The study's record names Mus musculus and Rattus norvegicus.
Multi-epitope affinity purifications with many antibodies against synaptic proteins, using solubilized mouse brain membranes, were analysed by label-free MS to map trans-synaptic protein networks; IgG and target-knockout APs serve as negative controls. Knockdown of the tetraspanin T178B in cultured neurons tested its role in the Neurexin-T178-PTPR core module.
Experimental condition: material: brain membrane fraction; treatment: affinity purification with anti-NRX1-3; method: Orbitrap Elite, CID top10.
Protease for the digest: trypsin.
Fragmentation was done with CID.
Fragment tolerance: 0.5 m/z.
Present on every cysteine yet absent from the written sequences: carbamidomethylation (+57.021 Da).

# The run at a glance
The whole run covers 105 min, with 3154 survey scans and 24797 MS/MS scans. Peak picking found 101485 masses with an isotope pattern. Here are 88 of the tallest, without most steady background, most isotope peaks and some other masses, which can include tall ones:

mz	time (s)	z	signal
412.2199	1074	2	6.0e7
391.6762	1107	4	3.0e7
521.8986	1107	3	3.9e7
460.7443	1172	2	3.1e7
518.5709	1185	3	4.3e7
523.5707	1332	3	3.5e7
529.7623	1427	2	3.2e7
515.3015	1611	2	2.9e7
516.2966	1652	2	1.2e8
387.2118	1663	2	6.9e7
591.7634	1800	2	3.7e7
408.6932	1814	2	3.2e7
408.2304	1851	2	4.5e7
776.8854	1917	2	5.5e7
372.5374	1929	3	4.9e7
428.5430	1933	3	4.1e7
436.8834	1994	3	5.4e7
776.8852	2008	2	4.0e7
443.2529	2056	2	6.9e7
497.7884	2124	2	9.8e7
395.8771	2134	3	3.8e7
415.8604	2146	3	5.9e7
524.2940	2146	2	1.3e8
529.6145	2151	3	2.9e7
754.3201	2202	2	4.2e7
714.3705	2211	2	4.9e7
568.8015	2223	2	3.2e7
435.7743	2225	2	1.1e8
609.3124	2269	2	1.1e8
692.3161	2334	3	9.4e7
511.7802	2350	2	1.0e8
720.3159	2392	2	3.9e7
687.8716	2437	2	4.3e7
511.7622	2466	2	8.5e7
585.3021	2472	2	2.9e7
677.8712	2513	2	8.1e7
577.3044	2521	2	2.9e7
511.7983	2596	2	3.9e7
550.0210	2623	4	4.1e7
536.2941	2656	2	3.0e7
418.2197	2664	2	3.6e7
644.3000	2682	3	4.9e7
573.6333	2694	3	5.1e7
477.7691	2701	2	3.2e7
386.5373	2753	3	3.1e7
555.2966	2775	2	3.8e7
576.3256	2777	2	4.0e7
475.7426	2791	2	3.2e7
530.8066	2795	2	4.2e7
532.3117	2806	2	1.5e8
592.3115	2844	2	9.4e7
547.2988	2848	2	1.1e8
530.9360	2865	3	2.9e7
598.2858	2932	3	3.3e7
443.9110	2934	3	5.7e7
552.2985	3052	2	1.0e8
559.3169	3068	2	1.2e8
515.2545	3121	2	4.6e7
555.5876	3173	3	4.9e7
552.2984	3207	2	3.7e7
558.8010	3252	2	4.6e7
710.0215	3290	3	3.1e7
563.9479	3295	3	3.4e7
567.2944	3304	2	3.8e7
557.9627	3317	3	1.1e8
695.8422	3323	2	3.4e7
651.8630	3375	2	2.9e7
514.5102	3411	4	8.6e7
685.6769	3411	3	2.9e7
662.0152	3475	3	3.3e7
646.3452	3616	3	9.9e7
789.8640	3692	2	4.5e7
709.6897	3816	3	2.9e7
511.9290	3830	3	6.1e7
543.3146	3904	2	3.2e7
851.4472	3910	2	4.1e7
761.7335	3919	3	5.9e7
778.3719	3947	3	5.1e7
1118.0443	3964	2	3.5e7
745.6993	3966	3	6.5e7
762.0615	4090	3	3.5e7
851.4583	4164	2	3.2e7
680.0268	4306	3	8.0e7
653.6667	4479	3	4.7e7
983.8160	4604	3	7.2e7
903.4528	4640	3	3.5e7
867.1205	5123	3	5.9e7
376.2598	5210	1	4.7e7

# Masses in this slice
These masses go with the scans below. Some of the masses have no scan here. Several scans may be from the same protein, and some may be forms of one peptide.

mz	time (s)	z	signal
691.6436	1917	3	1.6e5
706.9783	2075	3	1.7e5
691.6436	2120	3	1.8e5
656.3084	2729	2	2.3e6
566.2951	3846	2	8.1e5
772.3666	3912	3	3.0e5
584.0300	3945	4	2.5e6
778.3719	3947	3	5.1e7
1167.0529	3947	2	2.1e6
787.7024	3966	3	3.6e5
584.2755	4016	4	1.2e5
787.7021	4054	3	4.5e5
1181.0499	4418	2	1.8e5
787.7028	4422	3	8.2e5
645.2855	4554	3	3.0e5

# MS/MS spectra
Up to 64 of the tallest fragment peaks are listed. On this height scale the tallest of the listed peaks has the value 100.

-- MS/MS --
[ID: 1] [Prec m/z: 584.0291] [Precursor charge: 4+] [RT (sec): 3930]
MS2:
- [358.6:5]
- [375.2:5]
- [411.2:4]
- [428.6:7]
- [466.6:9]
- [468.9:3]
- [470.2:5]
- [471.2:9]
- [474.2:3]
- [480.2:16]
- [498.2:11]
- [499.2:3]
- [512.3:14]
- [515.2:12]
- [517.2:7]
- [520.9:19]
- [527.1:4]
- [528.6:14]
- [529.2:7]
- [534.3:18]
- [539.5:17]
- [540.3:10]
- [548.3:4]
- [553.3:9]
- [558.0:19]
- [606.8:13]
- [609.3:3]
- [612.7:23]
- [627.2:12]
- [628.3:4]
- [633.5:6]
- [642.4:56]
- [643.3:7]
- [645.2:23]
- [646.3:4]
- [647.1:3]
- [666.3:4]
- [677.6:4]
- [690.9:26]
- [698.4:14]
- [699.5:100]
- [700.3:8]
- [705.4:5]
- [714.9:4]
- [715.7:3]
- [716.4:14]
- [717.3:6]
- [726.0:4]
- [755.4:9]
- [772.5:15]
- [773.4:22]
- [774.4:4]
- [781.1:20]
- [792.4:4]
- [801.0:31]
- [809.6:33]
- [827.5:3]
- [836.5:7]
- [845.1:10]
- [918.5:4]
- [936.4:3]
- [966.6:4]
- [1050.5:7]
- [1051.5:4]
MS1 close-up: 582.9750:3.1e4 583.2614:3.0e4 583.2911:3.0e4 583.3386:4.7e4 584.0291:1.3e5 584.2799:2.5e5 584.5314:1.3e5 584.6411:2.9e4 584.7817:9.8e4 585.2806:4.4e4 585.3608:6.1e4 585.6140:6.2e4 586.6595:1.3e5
Top candidate: GPETLFAGYNLNDNEWHTVR
Est. probability: 0.99
From: Neurexin-1 (Nrxn1, Q9CS84)
What each peak is: 699.5 -> y11++; 642.4 -> y10++; 809.6 -> y13++; 645.2 -> b6; 612.7 -> y15+++; 773.4 -> b8; 781.1 -> y12++; 480.2 -> b5-H2O; 698.4 -> y5; 512.3 -> y4; 716.4 -> b7; 498.2 -> b5; 845.1 -> y14++; 466.6 -> y11+++; 755.4 -> b8-H2O; 471.2 -> y7++; 1050.5 -> b10; 717.3 -> b7 M+1; 470.2 -> a5; 375.2 -> y3; 1051.5 -> b10 M+1; 646.3 -> b6 M+1; 774.4 -> b8 M+1; 936.4 -> b9; 827.5 -> y6; 499.2 -> b5 M+1

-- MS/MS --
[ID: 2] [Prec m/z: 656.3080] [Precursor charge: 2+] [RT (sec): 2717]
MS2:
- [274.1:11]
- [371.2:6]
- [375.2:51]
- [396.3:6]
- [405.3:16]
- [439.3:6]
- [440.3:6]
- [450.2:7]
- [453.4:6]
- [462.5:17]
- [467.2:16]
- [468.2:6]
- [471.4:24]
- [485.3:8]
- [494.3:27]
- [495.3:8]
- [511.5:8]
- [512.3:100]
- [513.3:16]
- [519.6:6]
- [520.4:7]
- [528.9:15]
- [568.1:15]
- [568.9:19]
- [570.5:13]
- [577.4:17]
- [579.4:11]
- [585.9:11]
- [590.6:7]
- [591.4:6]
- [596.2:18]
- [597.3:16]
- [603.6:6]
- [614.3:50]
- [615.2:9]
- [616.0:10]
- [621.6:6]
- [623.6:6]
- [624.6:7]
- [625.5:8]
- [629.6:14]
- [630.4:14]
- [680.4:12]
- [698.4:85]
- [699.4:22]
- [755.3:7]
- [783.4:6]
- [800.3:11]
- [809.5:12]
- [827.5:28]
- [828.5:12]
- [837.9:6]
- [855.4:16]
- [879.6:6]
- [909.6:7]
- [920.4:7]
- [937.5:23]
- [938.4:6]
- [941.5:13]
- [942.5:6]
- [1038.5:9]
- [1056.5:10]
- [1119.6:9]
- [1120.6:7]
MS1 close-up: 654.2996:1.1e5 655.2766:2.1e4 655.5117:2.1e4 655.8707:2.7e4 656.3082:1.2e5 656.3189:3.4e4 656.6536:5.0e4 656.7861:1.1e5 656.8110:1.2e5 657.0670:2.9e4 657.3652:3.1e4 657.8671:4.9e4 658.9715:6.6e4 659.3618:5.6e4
Relative to scan 1, the neutral mass is about 1021.49 Da lighter. The peaks in common include that scan's y3, y4, y5, y6 and y7++.
Top candidate: [Formyl]-LNDNEWHTVR
Est. probability: 0.90
From: Neurexin-1 (Nrxn1, Q9CS84) (or a close relative)
What each peak is: 512.3 -> y4; 698.4 -> y5; 375.2 -> y3; 614.3 -> b5; 827.5 -> y6; 471.4 -> y7++; 937.5 -> b7; 699.4 -> y5 M+1; 596.2 -> b5-H2O; 467.2 -> b4-H2O; 513.3 -> y4 M+1; 528.9 -> y8++; 941.5 -> y7; 680.4 -> y5-H2O; 828.5 -> y6 M+1; 800.3 -> b6; 585.9 -> y9++; 274.1 -> y2; 1056.5 -> y8; 1119.6 -> b9-H2O; 1038.5 -> b8; 615.2 -> b5 M+1; 485.3 -> b4; 920.4 -> b7-NH3; 942.5 -> y7 M+1; 371.2 -> b3; 938.4 -> b7 M+1; 783.4 -> b6-NH3

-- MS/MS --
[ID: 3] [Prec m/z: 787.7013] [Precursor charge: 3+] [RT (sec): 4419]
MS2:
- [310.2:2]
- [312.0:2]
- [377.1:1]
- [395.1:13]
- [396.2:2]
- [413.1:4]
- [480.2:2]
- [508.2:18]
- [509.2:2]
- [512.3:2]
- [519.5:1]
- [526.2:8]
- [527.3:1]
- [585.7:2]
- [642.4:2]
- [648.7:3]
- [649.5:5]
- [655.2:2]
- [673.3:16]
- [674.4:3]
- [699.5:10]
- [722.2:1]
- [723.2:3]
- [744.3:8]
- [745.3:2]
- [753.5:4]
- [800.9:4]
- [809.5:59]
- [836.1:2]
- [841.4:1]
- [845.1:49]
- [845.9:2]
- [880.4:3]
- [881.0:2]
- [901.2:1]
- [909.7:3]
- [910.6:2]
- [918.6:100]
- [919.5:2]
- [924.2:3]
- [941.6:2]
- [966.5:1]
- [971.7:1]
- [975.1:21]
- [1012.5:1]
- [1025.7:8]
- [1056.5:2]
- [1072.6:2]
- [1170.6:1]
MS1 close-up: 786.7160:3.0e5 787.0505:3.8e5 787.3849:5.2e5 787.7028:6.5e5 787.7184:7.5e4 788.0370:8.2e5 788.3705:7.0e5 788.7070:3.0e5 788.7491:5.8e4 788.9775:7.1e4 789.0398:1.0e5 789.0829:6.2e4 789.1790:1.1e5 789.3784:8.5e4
Against scan 1, this peptide measures about 27.99 Da heavier. Recurring here: that scan's y10++, y11++, y13++ and y14++. Shifted by that mass: scan 1's b5 to 526.2, b6 to 673.3, b7 to 744.3.
Top candidate: [Formyl]-GPETLFAGYNLNDNEWHTVR
Est. probability: 0.90
From: Neurexin-1 (Nrxn1, Q9CS84)
What each peak is: 918.6 -> y15++; 809.5 -> y13++; 845.1 -> y14++; 975.1 -> y16++; 508.2 -> b5-H2O; 673.3 -> b6; 395.1 -> b4-H2O; 699.5 -> y11++; 744.3 -> b7; 526.2 -> b5; 1025.7 -> y17++; 413.1 -> b4; 674.4 -> b6 M+1; 836.1 -> y14-H2O++; 642.4 -> y10++; 745.3 -> b7 M+1; 396.2 -> b4-H2O M+1; 509.2 -> b5-H2O M+1; 527.3 -> b5 M+1

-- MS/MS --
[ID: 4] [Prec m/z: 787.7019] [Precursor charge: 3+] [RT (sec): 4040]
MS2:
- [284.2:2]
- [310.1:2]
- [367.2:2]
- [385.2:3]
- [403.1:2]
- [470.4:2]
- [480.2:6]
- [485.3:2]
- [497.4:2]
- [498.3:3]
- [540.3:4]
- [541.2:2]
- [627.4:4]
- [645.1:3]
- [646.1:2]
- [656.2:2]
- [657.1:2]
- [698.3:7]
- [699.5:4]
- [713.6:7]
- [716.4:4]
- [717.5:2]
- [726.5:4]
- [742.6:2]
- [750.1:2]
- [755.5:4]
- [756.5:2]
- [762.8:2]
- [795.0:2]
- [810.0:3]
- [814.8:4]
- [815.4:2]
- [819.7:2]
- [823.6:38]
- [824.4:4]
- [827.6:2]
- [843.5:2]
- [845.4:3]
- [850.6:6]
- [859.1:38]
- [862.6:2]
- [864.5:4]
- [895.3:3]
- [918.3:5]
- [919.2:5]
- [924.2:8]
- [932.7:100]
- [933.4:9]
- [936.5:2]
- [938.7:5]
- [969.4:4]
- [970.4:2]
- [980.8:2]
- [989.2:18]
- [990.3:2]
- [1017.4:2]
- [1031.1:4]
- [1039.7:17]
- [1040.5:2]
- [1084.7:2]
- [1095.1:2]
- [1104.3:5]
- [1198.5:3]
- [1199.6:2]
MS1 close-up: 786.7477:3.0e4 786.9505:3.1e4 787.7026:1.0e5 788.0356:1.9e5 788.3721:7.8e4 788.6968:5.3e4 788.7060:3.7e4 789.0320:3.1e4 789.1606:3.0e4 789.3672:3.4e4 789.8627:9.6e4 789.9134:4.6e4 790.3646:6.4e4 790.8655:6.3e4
Against scan 1, the neutral mass is about 28.00 Da heavier. Shared peaks include scan 1's b5, b7 and b9. Shifted by that mass, divided by the ion's charge: scan 1's y4 to 540.3, y5 to 726.5, y10++ to 656.2, y11++ to 713.6, y13++ to 823.6.
Top candidate: GPETLFAGYNLNDNEWHT[Formyl]VR
Est. probability: 0.85
Other possibilities: another sequence or form (0.15)
From: Neurexin-1 (Nrxn1, Q9CS84)
What each peak is: 932.7 -> y15++; 859.1 -> y14++; 823.6 -> y13++; 989.2 -> y16++; 1039.7 -> y17++; 924.2 -> y15-NH3++; 698.3 -> b7-H2O; 713.6 -> y11++; 480.2 -> b5-H2O; 540.3 -> y4; 627.4 -> b6-H2O; 726.5 -> y5; 969.4 -> y7; 699.5 -> b7-H2O M+1; 716.4 -> b7; 1198.5 -> y9; 498.3 -> b5; 284.2 -> b3; 1084.7 -> y8; 367.2 -> b4-H2O; 656.2 -> y10++; 936.5 -> b9; 717.5 -> b7 M+1; 970.4 -> y7 M+1; 1199.6 -> y9 M+1; 541.2 -> y4 M+1

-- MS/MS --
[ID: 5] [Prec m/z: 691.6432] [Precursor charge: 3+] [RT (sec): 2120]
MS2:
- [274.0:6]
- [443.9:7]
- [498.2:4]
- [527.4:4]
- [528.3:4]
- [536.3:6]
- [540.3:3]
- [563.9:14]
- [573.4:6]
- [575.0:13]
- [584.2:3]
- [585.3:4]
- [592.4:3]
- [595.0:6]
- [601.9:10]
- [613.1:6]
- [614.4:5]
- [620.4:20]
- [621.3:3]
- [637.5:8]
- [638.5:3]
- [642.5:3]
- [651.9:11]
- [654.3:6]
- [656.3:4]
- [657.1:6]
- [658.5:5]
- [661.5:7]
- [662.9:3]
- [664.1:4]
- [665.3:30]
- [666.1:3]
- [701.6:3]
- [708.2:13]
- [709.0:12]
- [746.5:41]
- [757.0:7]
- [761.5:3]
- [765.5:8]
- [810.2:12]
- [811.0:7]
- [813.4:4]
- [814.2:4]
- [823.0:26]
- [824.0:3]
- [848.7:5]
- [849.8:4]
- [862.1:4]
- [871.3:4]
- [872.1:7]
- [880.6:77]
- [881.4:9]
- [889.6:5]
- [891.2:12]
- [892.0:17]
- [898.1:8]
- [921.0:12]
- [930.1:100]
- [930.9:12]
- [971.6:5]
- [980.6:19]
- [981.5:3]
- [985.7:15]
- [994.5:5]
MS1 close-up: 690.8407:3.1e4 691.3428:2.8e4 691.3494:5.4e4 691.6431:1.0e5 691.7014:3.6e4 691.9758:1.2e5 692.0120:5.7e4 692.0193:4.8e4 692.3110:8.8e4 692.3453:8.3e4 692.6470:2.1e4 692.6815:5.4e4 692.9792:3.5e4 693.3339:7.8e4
Top candidate: LTVDDQQAMT[Dehydrated]GQM[Oxidation]AGDHTR
Est. probability: 0.65
Other possibilities: LTVDDQQAM[Oxidation]T[Dehydrated]GQMAGDHTR (0.15); another sequence or form (0.20)
The peaks do not settle the modification site.
From: Neurexin-1 (Nrxn1, Q9CS84), if the peptide is right
What each peak is (first sequence): 930.1 -> y17++; 880.6 -> y16++; 823.0 -> y15++; 620.4 -> y17+++; 980.6 -> y18++; 921.0 -> y17-H2O++; 601.9 -> y11++; 637.5 -> y12++; 765.5 -> y14++; 536.3 -> y10++; 528.3 -> y4; 656.3 -> y6; 585.3 -> y5

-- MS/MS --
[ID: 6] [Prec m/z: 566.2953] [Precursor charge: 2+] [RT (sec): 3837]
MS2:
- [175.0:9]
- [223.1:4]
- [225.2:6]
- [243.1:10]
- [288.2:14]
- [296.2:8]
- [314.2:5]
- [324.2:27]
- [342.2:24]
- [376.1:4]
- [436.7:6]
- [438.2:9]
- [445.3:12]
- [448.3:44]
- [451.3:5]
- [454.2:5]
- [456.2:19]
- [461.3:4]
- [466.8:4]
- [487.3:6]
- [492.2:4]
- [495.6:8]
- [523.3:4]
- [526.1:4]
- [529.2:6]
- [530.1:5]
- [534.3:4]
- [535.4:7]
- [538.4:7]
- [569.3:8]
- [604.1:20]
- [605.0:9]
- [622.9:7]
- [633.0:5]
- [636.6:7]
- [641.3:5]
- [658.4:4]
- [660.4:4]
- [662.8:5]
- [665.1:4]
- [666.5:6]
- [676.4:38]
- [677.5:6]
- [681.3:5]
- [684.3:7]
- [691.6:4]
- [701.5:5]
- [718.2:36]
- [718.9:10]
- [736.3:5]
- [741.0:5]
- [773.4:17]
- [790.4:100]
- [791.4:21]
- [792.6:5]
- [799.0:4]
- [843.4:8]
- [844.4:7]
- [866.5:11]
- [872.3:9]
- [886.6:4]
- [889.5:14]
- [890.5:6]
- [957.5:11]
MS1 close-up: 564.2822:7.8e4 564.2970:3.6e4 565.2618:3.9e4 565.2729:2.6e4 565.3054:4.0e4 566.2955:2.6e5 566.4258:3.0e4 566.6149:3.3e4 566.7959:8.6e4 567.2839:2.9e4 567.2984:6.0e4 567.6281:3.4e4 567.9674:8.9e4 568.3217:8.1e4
Top candidate: [Formyl]-LTVNLDCIR
Est. probability: 0.45
Other possibilities: [Formyl]-LTVNLDCLR (0.45)
These differ only by I and L, which have the same mass.
From: Neurexin-1 (Nrxn1, Q9CS84) (or a close relative)
What each peak is (first sequence): 790.4 -> y6; 448.3 -> y3; 676.4 -> y5; 324.2 -> b3-H2O; 342.2 -> b3; 791.4 -> y6 M+1; 456.2 -> b4; 773.4 -> y6-NH3; 889.5 -> y7; 288.2 -> y2; 445.3 -> y7++; 957.5 -> b8; 243.1 -> b2; 175.0 -> y1; 438.2 -> b4-H2O; 569.3 -> b5; 684.3 -> b6; 844.4 -> b7; 677.5 -> y5 M+1; 890.5 -> y7 M+1; 225.2 -> b2-H2O; 314.2 -> a3; 658.4 -> y5-H2O

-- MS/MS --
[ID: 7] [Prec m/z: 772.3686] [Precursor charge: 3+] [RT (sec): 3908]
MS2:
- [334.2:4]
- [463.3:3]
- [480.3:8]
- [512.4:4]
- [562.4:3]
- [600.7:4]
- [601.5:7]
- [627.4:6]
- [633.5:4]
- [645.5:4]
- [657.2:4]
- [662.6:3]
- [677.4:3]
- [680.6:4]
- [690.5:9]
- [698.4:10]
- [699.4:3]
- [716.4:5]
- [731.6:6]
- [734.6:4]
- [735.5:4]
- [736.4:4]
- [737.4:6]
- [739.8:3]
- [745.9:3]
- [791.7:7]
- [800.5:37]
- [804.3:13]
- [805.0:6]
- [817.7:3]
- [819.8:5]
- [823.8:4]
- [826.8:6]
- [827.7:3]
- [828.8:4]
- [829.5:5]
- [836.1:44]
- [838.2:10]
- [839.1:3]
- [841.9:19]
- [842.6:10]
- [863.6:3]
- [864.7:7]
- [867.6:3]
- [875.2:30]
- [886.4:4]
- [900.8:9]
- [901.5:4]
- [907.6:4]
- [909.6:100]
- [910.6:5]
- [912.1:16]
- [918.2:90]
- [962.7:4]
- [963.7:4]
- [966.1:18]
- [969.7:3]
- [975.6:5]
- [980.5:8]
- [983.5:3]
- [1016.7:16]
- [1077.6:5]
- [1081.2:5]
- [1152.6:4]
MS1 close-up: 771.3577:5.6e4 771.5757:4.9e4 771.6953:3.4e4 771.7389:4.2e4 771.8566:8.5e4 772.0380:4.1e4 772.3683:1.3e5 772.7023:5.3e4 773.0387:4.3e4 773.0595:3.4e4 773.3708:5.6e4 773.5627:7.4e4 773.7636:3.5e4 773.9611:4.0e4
Compared with scan 1, the neutral mass is about 18.00 Da lighter. Recurring here: that scan's b6, b7, y4 and y5. Shifted by that mass, divided by the ion's charge: scan 1's y10++ to 633.5, y11++ to 690.5, y13++ to 800.5, y14++ to 836.1.
Top candidate: GPETLFAGYNLND[Dehydrated]NEWHTVR
Est. probability: 0.55
Other possibilities: GPETLFAGYNLNDNE[Dehydrated]WHTVR (0.25); GPETLFAGYNLNDNEWHT[Dehydrated]VR (0.10); another sequence or form (0.10)
The peaks do not settle the modification site.
From: Neurexin-1 (Nrxn1, Q9CS84)
What each peak is (first sequence): 909.6 -> y15++; 836.1 -> y14++; 800.5 -> y13++; 966.1 -> y16++; 1016.7 -> y17++; 698.4 -> y5; 690.5 -> y11++; 900.8 -> y15-H2O++ or y15-NH3++; 1081.2 -> y18++; 716.4 -> b7; 1152.6 -> y9; 512.4 -> y4; 645.5 -> b6; 633.5 -> y10++; 699.4 -> y5 M+1

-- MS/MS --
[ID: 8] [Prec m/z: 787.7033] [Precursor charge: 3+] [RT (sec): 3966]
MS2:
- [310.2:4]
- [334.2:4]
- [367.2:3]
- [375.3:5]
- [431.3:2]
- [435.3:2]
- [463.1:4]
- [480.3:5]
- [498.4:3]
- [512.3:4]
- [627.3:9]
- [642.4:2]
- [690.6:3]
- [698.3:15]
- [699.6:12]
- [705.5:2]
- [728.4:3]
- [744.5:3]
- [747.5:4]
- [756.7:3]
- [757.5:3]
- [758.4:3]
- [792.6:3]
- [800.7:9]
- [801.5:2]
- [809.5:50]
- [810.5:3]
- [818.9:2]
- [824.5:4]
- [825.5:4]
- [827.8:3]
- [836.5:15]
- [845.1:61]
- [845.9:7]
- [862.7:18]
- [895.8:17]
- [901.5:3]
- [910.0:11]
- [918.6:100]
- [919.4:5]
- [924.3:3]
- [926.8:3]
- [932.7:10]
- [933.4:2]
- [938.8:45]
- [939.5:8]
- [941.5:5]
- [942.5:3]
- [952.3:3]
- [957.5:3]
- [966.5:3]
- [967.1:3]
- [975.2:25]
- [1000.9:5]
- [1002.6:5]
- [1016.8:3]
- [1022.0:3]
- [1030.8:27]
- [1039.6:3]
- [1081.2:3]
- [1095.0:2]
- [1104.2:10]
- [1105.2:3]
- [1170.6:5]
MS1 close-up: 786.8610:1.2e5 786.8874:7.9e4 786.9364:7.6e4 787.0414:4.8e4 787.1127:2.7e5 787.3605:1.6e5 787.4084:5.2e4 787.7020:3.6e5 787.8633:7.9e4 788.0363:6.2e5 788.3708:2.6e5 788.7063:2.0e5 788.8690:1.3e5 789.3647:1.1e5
Same precursor as scan 3, but 8 min earlier. A modification may sit on another residue here, which would move the fragments between the two sites. The peaks in common include scan 3's b7, y10++, y11++, y13++, y14++, y15++ and y16++.
Top candidate: GPET[Formyl]LFAGYNLNDNEWHTVR
Est. probability: 0.55
Other possibilities: [Formyl]-GPETLFAGYNLNDNEWHTVR (0.30); another sequence or form (0.15)
The peaks do not settle the modification site.
From: Neurexin-1 (Nrxn1, Q9CS84), if the peptide is right
What each peak is (first sequence): 918.6 -> y15++; 845.1 -> y14++; 809.5 -> y13++; 1030.8 -> y17-H2O++; 975.2 -> y16++; 698.3 -> y5; 699.6 -> y11++; 1104.2 -> y18++; 800.7 -> y13-H2O++ or y13-NH3++; 941.5 -> y7; 1170.6 -> y9; 375.3 -> y3; 512.3 -> y4; 744.5 -> b7; 942.5 -> y7 M+1; 642.4 -> y10++

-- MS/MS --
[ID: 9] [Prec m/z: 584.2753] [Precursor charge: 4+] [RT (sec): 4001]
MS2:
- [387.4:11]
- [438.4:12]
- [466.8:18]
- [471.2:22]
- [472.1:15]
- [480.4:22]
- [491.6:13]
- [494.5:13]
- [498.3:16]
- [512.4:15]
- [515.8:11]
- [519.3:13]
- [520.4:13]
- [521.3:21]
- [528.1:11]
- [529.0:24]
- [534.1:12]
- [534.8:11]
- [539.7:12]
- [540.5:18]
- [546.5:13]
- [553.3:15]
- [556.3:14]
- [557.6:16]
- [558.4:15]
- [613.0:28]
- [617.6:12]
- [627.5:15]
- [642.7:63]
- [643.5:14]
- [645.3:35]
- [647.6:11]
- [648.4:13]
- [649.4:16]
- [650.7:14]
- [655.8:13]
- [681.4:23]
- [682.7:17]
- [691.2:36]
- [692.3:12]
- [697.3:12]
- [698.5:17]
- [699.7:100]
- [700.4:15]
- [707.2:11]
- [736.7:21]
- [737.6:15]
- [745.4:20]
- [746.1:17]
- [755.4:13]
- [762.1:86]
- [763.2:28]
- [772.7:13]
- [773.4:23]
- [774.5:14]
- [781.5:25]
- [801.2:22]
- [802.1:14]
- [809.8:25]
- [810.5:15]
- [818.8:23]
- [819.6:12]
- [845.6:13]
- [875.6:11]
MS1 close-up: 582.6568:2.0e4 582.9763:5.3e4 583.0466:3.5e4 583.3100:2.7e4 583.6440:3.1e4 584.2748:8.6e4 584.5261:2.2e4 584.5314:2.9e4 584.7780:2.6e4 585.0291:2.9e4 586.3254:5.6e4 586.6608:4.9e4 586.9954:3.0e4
Relative to scan 1, this peptide measures about 0.98 Da heavier. Shared peaks include scan 1's b6, b8, y4, y5, y10++, y11++, y12++ and y14++.
Top candidate: GPETLFAGYNLN[Deamidated]DNEWHTVR
Est. probability: 0.55
Other possibilities: GPETLFAGYN[Deamidated]LNDNEWHTVR (0.40)
The peaks do not settle the modification site.
From: Neurexin-1 (Nrxn1, Q9CS84)
What each peak is (first sequence): 699.7 -> y11++; 642.7 -> y10++; 645.3 -> b6; 781.5 -> y12++; 773.4 -> b8; 698.5 -> y5; 498.3 -> b5; 512.4 -> y4; 774.5 -> b8 M+1; 845.6 -> y14++; 697.3 -> b13++

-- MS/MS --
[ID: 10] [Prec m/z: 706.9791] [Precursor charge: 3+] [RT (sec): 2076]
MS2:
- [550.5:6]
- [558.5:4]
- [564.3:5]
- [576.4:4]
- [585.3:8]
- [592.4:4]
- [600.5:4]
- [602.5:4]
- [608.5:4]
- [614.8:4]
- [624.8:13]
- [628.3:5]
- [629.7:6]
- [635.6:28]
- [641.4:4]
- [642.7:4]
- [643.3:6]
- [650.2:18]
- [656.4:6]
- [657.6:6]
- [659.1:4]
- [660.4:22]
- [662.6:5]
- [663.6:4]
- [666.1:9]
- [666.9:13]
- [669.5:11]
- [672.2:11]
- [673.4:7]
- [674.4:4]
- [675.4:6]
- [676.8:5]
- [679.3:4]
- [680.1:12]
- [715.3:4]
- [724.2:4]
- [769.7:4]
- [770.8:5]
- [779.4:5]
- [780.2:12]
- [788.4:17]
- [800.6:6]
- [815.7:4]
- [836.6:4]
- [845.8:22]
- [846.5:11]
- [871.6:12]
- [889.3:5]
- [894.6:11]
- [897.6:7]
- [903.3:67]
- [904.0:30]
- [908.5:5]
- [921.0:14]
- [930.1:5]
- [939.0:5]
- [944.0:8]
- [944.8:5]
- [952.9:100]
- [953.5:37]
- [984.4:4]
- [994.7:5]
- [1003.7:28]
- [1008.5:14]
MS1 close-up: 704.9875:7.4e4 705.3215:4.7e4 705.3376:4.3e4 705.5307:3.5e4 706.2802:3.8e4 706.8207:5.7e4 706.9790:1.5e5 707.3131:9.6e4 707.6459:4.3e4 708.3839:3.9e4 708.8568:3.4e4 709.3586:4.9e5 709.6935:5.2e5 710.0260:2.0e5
Top candidate: LTVDDQQAM[Oxidation]T[Formyl]GQMAGDHTR
Est. probability: 0.50
Other possibilities: LTVDDQQAMT[Formyl]GQM[Oxidation]AGDHTR (0.30); another sequence or form (0.20)
The peaks do not settle the modification site.
From: Neurexin-1 (Nrxn1, Q9CS84)
What each peak is (first sequence): 952.9 -> y17++; 903.3 -> y16++; 1003.7 -> y18++; 660.4 -> y12++; 845.8 -> y15++; 788.4 -> y14++; 624.8 -> y11++; 666.9 -> b12++; 871.6 -> b8; 672.2 -> b6; 669.5 -> y18+++; 585.3 -> y5; 656.4 -> y6

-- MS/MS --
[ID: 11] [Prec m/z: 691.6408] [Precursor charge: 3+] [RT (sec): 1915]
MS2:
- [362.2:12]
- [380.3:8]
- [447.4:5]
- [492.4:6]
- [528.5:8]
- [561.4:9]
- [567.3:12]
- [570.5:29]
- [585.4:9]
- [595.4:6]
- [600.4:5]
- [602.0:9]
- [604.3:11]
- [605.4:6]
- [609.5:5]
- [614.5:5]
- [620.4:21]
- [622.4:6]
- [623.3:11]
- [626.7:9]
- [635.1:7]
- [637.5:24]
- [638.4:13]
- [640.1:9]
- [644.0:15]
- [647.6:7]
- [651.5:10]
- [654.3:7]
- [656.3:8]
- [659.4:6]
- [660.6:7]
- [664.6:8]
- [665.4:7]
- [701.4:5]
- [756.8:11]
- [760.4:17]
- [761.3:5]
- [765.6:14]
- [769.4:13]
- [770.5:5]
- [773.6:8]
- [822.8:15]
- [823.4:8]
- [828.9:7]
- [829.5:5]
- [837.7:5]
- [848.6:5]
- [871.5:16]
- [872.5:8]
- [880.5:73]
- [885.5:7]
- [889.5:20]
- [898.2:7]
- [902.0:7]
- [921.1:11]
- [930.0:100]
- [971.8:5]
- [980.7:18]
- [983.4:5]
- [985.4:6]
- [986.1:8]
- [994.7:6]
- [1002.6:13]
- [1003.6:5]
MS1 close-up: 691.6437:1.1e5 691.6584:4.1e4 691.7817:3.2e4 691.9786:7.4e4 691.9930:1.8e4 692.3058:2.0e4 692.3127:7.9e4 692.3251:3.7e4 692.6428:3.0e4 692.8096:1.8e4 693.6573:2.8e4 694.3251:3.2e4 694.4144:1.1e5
Top candidate: unknown

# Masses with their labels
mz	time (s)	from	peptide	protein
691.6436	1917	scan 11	not assigned	-
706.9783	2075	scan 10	LTVDDQQAM[Oxidation]T[Formyl]GQMAGDHTR (site uncertain)	Nrxn1
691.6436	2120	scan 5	LTVDDQQAMT[Dehydrated]GQM[Oxidation]AGDHTR (uncertain)	Nrxn1, if the peptide is right
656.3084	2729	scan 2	[Formyl]-LNDNEWHTVR	Nrxn1 (or a close relative)
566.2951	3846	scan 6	[Formyl]-LTVNLDCIR (I or L uncertain)	Nrxn1 (or a close relative)
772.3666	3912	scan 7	GPETLFAGYNLND[Dehydrated]NEWHTVR (site uncertain)	Nrxn1
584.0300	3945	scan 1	GPETLFAGYNLNDNEWHTVR	Nrxn1
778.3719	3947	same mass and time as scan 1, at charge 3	GPETLFAGYNLNDNEWHTVR	Nrxn1
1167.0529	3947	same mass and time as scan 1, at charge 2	GPETLFAGYNLNDNEWHTVR	Nrxn1
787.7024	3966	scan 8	GPET[Formyl]LFAGYNLNDNEWHTVR (uncertain)	Nrxn1, if the peptide is right
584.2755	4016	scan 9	GPETLFAGYNLN[Deamidated]DNEWHTVR (site uncertain)	Nrxn1
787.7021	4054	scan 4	GPETLFAGYNLNDNEWHT[Formyl]VR	Nrxn1
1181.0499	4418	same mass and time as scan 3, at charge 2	[Formyl]-GPETLFAGYNLNDNEWHTVR	Nrxn1
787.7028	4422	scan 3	[Formyl]-GPETLFAGYNLNDNEWHTVR	Nrxn1
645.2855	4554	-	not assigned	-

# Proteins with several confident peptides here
- Scans 1, 2, 3, 4, 6, 7, 9 and 10: 4 peptides of Neurexin-1 (Nrxn1, Q9CS84). These scans cover residues 785-793, 801-820 and 830-848 of its 1514 residues. 2 of the peptides could also come from a close relative. Scans 5 and 8 may belong here too.